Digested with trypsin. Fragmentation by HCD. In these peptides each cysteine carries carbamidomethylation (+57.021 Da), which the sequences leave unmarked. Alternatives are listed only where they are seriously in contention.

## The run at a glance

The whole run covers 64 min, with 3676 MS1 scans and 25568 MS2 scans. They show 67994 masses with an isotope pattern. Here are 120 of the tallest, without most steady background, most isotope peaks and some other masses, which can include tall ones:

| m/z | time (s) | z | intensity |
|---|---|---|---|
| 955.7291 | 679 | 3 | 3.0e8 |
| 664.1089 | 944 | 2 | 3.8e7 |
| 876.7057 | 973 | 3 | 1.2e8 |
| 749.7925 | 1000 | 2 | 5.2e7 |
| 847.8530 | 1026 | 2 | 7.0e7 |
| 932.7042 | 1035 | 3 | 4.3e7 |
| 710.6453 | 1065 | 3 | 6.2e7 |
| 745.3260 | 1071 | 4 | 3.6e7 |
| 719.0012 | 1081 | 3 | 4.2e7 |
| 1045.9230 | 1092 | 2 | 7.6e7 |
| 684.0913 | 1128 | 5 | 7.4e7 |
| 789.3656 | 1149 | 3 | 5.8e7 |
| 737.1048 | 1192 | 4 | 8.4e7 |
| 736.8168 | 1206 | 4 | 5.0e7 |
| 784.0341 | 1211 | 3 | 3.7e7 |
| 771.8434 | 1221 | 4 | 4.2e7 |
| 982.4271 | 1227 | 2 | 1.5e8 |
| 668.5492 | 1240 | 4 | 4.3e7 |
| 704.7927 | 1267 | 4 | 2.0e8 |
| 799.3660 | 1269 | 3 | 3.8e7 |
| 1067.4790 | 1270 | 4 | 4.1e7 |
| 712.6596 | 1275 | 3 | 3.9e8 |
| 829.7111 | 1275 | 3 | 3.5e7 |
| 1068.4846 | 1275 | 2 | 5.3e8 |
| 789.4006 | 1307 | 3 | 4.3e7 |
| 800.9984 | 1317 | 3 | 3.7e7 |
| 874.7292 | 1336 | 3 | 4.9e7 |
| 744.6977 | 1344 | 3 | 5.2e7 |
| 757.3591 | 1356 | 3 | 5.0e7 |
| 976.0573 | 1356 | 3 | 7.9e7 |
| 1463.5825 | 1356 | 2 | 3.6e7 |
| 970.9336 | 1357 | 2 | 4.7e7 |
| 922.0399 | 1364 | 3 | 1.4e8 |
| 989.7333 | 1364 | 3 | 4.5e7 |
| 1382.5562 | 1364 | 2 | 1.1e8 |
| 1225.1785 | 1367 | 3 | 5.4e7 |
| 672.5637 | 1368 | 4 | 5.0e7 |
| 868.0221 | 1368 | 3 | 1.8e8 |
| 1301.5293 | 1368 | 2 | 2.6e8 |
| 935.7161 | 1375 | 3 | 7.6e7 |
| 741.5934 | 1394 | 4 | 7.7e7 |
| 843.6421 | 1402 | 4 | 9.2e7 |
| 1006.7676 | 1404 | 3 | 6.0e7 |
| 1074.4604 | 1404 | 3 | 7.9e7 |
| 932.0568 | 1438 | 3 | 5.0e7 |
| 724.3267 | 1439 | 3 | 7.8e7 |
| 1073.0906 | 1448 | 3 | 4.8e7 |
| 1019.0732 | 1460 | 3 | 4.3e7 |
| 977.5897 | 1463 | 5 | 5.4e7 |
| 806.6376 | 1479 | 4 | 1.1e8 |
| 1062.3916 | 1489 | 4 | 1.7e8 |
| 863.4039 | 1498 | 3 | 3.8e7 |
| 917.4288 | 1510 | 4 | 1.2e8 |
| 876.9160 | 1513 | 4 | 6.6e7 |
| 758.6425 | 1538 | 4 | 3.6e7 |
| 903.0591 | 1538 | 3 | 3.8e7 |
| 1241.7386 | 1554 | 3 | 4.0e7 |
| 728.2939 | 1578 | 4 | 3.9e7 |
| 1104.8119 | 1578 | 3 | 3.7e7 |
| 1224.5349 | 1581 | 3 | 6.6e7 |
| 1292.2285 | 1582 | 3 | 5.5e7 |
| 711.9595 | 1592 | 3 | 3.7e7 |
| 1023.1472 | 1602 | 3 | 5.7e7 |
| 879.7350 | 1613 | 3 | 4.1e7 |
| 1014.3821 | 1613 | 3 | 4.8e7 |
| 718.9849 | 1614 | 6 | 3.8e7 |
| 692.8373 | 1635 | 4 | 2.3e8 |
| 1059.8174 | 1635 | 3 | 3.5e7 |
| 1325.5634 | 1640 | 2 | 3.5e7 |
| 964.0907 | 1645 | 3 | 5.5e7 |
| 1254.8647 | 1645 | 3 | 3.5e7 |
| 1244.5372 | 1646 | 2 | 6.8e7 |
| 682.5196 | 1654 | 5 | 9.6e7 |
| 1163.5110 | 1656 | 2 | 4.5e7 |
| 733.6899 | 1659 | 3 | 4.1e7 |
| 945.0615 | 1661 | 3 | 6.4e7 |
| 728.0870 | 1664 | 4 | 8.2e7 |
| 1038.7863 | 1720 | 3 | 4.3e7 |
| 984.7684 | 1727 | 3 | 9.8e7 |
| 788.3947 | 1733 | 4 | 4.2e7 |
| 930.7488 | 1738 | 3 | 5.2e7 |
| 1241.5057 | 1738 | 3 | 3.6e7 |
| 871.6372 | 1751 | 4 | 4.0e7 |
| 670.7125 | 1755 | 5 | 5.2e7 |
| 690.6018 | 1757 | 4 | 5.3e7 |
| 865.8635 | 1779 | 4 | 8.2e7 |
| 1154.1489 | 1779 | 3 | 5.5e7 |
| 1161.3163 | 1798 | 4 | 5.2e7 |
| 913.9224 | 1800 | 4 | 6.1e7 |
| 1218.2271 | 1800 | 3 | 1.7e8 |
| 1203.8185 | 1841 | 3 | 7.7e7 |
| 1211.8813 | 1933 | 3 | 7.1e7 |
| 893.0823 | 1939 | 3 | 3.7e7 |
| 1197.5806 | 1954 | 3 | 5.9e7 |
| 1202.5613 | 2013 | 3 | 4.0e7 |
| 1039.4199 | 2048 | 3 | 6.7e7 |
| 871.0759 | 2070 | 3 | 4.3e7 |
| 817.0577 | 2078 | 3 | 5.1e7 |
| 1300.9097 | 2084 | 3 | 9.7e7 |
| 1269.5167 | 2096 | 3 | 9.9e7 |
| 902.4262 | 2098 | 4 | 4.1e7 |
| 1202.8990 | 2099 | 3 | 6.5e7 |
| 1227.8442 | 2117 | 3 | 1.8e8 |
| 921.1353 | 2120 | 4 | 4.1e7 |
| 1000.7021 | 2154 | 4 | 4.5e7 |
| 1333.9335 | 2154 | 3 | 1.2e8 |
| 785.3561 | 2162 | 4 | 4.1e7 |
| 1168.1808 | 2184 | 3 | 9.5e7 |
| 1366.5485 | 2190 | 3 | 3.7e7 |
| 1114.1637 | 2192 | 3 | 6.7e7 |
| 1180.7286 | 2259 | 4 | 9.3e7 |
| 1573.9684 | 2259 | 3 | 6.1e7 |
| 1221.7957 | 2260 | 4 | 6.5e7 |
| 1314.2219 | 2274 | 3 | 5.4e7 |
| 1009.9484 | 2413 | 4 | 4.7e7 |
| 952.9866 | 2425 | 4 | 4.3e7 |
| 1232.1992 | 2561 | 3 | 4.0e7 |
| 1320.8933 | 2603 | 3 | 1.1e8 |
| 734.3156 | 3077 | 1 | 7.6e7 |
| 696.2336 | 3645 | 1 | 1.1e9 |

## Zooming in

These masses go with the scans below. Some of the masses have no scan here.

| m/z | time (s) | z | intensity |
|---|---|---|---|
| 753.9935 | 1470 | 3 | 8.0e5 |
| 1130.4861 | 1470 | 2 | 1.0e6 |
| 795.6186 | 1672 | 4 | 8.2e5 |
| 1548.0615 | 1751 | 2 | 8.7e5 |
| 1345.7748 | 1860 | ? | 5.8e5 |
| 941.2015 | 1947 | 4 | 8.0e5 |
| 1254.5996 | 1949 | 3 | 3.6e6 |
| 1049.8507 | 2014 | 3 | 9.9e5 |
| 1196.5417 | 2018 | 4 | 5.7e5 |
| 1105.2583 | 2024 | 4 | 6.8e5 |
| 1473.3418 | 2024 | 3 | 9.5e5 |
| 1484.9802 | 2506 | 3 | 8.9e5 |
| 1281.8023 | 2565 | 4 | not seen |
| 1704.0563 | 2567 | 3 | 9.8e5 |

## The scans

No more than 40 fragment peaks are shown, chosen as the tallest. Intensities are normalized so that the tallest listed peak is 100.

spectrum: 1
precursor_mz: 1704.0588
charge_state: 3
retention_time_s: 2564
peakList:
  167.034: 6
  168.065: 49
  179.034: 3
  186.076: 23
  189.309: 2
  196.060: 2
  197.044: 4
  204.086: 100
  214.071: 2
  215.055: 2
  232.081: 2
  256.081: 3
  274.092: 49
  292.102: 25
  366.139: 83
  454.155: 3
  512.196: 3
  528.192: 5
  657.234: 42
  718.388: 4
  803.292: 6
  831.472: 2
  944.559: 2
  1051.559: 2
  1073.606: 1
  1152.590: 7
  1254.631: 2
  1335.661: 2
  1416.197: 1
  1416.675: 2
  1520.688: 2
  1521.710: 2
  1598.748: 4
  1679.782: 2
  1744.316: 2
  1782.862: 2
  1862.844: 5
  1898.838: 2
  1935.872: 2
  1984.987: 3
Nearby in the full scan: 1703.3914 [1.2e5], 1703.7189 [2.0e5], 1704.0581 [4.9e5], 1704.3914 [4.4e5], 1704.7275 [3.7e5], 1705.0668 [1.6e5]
Best match: VLSN(HexNAc5Hex6Fuc1NeuAc3)NSDANLELINTWVAK picked at isotope +2 (probable)
Ions assigned: 204.086 = ox HexNAc; 366.139 = ox HexHexNAc; 168.065 = ox HexNAc-2H2O; 274.092 = ox NeuAc-H2O; 657.234 = ox HexHexNAcNeuAc; 292.102 = ox NeuAc; 186.076 = ox HexNAc-H2O; 1152.590 = Y1 2+; 528.192 = ox Hex2HexNAc; 718.388 = y6; 512.196 = ox HexHexNAcFuc; 1984.987 = y18-NH3; 944.559 = y8; 831.472 = y7; 1416.197 = Y4 2+; 1073.606 = y9

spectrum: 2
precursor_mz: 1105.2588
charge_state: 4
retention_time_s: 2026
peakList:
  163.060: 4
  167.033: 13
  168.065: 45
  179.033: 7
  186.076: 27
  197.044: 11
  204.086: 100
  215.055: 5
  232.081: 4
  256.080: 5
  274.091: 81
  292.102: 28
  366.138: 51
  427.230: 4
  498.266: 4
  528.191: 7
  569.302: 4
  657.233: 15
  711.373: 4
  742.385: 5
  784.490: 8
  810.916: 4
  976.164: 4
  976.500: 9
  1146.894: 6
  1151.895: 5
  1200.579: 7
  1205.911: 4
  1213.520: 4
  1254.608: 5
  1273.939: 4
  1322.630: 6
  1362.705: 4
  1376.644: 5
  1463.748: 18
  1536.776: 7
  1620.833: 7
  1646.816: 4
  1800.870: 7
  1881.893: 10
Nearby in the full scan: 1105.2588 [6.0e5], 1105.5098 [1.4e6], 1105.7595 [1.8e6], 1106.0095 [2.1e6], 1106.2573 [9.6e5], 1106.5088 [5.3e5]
Best match: unknown

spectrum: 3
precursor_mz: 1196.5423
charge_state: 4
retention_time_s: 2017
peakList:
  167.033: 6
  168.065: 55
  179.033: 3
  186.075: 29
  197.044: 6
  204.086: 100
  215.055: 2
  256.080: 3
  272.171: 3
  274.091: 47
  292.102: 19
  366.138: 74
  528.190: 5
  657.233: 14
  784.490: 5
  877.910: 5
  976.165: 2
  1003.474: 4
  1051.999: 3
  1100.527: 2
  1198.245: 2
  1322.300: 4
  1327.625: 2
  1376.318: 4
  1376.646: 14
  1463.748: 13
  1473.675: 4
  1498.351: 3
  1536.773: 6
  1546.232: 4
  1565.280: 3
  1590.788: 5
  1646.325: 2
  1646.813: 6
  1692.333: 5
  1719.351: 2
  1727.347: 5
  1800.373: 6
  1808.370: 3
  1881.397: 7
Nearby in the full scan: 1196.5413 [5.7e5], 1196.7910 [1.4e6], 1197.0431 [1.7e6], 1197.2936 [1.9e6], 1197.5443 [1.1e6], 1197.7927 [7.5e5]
Best match: unknown

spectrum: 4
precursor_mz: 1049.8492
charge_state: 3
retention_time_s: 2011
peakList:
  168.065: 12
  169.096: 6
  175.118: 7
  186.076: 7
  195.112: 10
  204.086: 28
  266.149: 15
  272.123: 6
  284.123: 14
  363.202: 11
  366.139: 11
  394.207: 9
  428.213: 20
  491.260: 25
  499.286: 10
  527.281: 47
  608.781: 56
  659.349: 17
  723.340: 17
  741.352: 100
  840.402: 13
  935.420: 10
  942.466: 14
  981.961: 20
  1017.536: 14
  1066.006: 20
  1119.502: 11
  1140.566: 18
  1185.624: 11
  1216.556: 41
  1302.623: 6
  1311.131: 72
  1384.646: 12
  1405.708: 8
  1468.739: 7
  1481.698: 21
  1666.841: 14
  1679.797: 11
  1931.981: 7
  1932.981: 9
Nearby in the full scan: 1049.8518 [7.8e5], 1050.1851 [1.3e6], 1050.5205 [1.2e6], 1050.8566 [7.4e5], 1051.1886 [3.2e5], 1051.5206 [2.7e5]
Best match: EAAVGVPPPAQPAPGEPTPPAPPSPDWTSSSR (probable)
Ions assigned: 741.352 = y14 2+; 1311.131 = y26 2+; 608.781 = y11 2+; 527.281 = b6; 1216.556 = y11; 491.260 = internal-PPPAQ; 1481.698 = y14; 981.961 = y19 2+; 428.213 = b5; 1066.006 = y21 2+; 723.340 = y6; 266.149 = internal-PPA; 1666.841 = b18; 284.123 = internal-PGE; 1017.536 = b11; 840.402 = y16 2+; 1384.646 = y13; 1185.624 = b13; 1119.502 = y10; 363.202 = internal-PPPA; 1679.797 = y16; 195.112 = internal-PP; 935.420 = y8; 499.286 = a6; 394.207 = internal-PPAQ; 1932.981 = b21 13C; 1931.981 = b21; 175.118 = y1; 1468.739 = b16; 169.096 = internal-PA; 272.123 = b3; 1302.623 = y26-NH3 2+

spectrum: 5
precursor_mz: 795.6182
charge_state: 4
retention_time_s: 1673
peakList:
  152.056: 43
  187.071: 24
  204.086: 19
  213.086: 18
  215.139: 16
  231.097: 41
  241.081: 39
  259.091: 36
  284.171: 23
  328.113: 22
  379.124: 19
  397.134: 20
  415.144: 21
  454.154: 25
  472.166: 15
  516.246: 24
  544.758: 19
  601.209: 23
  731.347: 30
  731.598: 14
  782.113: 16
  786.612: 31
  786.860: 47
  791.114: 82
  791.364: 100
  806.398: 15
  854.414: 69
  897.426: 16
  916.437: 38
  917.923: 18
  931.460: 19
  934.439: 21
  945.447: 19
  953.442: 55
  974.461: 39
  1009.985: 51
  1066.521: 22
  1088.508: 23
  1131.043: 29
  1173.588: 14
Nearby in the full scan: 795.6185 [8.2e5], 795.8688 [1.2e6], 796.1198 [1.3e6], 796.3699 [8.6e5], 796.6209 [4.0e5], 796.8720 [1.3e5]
Best match: EESSGEGSGVEILANRPYTDGPGGSGQYTHK (secure)
Ions assigned: 791.364 = precursor-NH3 4+; 791.114 = precursor-H2O 4+; 854.414 = y25 3+; 953.442 = y18 2+; 1009.985 = y19 2+; 231.097 = a2; 241.081 = b2-H2O; 974.461 = y29 3+; 916.437 = y27 3+; 259.091 = b2; 1131.043 = y21 2+; 187.071 = internal-GE; 516.246 = y10 2+; 601.209 = b6-H2O; 284.171 = y2; 1088.508 = y11; 328.113 = b3-H2O; 1066.521 = y20 2+; 415.144 = b4-H2O; 934.439 = y9; 945.447 = y28 3+; 544.758 = y11 2+; 917.923 = y17 2+; 897.426 = y26 3+; 806.398 = y23 3+; 472.166 = b5-H2O

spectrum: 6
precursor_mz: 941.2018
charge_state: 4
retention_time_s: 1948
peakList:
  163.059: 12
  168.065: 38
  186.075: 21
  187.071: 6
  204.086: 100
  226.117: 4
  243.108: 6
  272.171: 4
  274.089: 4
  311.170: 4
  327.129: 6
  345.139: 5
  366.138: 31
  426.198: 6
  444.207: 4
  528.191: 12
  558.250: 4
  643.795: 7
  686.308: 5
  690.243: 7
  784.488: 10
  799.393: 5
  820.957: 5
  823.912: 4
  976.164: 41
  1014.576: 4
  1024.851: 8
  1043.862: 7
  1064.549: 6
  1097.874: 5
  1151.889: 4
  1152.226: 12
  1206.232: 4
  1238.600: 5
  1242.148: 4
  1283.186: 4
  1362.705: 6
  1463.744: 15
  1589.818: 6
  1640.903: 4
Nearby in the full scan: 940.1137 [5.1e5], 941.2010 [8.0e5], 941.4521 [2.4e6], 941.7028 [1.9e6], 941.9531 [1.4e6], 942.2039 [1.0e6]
Best match: ADGTVNQIEGEATPVNLTEPAKLEVK plus an N-glycan near 1038 Da; its composition is open (probable)
Ions assigned: 204.086 = ox HexNAc; 976.164 = Y1 3+; 168.065 = ox HexNAc-2H2O; 366.138 = ox HexHexNAc; 186.075 = ox HexNAc-H2O; 1463.744 = Y1 2+; 528.191 = ox Hex2HexNAc; 1152.226 = Y4 3+ 13C; 784.488 = y7; 1024.851 = Y1+Fuc 3+; 1043.862 = Y2 3+; 426.198 = b5-H2O; 243.108 = internal-NQ; 187.071 = b2; 327.129 = b4-H2O; 799.393 = b8; 1097.874 = Y3 3+; 686.308 = b7; 345.139 = b4; 1151.889 = Y4 3+; 311.170 = internal-PVN; 558.250 = b6; 1014.576 = y9; 444.207 = b5

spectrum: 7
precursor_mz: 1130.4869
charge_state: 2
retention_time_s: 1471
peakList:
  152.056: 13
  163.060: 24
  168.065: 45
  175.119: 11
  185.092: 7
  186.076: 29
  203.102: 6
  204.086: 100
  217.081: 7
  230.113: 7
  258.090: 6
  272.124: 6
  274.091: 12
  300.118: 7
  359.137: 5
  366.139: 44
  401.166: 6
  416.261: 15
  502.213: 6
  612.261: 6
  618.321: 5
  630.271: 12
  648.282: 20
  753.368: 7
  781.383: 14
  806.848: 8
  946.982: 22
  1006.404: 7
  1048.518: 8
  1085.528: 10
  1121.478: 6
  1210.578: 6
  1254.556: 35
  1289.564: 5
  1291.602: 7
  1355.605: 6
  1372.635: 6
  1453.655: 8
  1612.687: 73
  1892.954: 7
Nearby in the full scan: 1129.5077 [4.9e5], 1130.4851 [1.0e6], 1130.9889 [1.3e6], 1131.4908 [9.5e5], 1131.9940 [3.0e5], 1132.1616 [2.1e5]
Best match: TTSETQPCTPSSSDYSDLQR (probable)
Ions assigned: 1612.687 = y14; 1254.556 = y11; 648.282 = b6; 416.261 = y3; 781.383 = y6; 630.271 = b6-H2O; 175.119 = y1; 806.848 = y14 2+; 185.092 = b2-H2O; 1006.404 = b9; 401.166 = b4-H2O; 203.102 = b2; 502.213 = b5-H2O; 272.124 = b3-H2O; 1355.605 = y12; 1121.478 = precursor-H2O 2+; 359.137 = internal-PCT; 618.321 = y5

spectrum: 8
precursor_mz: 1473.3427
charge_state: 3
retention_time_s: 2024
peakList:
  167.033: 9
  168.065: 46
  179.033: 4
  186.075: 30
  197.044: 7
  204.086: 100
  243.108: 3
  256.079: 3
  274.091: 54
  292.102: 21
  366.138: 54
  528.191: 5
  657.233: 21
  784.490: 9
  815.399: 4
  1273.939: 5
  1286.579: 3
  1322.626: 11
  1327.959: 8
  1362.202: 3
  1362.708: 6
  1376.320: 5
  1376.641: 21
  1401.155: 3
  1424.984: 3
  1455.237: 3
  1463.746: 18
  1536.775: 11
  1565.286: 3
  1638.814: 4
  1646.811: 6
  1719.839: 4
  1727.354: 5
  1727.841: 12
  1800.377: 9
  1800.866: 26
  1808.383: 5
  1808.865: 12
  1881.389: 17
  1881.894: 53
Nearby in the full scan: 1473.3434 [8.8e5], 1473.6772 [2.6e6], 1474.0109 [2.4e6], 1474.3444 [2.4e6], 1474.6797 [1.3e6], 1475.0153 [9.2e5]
Best match: no reliable match

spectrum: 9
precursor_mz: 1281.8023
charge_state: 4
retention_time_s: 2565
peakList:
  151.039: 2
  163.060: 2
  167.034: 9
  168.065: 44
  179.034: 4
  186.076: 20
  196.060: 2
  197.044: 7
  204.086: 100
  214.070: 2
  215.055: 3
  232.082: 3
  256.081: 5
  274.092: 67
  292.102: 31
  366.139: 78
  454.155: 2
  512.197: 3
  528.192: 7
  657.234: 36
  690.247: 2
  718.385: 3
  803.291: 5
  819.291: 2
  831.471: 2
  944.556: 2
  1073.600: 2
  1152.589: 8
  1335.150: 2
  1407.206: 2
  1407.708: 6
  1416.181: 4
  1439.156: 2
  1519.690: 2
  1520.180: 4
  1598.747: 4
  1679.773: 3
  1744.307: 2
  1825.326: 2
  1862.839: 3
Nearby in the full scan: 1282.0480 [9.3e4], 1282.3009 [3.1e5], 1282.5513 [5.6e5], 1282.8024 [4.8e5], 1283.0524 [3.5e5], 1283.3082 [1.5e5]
Best match: VLSNNSDANLELINTWVAK carrying about 3023 Da of N-glycan of unsettled composition (probable)
Ions assigned: 204.086 = ox HexNAc; 366.139 = ox HexHexNAc; 274.092 = ox NeuAc-H2O; 168.065 = ox HexNAc-2H2O; 657.234 = ox HexHexNAcNeuAc; 292.102 = ox NeuAc; 186.076 = ox HexNAc-H2O; 1152.589 = Y1 2+; 528.192 = ox Hex2HexNAc; 1416.181 = Y4 2+; 718.385 = y6; 831.471 = y7; 944.556 = y8; 1073.600 = y9; 1335.150 = Y3 2+

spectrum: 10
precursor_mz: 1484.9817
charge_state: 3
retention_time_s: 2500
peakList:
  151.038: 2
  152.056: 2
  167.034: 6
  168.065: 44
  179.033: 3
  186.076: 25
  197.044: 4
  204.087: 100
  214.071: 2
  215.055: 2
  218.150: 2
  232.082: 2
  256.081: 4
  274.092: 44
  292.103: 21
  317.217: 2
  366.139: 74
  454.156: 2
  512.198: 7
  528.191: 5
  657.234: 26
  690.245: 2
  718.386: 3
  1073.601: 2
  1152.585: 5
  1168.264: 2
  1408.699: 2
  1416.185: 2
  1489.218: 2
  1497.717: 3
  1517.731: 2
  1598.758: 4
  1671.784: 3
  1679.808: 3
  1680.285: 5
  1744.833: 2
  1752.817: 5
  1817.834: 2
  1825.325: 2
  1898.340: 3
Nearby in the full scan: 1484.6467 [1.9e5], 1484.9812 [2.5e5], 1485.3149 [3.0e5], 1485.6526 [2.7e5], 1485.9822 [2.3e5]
Best match: VLSN(HexNAc4Hex5Fuc1NeuAc2)NSDANLELINTWVAK picked at isotope +1 (probable)
Ions assigned: 204.087 = ox HexNAc; 366.139 = ox HexHexNAc; 168.065 = ox HexNAc-2H2O; 274.092 = ox NeuAc-H2O; 657.234 = ox HexHexNAcNeuAc; 186.076 = ox HexNAc-H2O; 292.103 = ox NeuAc; 512.198 = ox HexHexNAcFuc; 528.191 = ox Hex2HexNAc; 1152.585 = Y1 2+; 718.386 = y6; 1416.185 = Y4 2+; 317.217 = y3; 218.150 = y2; 1073.601 = y9

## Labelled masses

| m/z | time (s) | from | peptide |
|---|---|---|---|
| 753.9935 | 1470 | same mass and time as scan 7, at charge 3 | TTSETQPCTPSSSDYSDLQR |
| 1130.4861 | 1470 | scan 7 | TTSETQPCTPSSSDYSDLQR |
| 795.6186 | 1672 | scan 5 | EESSGEGSGVEILANRPYTDGPGGSGQYTHK |
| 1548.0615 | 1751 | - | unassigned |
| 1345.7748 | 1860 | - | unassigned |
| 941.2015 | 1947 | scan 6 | ADGTVNQIEGEATPVNLTEPAKLEVK carrying about 1038 Da of N-glycan of unsettled composition |
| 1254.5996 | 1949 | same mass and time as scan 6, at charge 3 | ADGTVNQIEGEATPVNLTEPAKLEVK, glycosylated (about 1038 Da of glycan, composition uncertain) |
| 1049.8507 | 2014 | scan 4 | EAAVGVPPPAQPAPGEPTPPAPPSPDWTSSSR |
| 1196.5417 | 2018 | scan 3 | unassigned |
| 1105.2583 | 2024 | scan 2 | unassigned |
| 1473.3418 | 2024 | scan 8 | unassigned |
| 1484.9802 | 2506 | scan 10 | VLSN(HexNAc4Hex5Fuc1NeuAc2)NSDANLELINTWVAK picked at isotope +1 |
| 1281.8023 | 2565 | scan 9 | VLSNNSDANLELINTWVAK, glycosylated (about 3023 Da of glycan, composition uncertain) |
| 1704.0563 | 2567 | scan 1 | VLSN(HexNAc5Hex6Fuc1NeuAc3)NSDANLELINTWVAK picked at isotope +2 |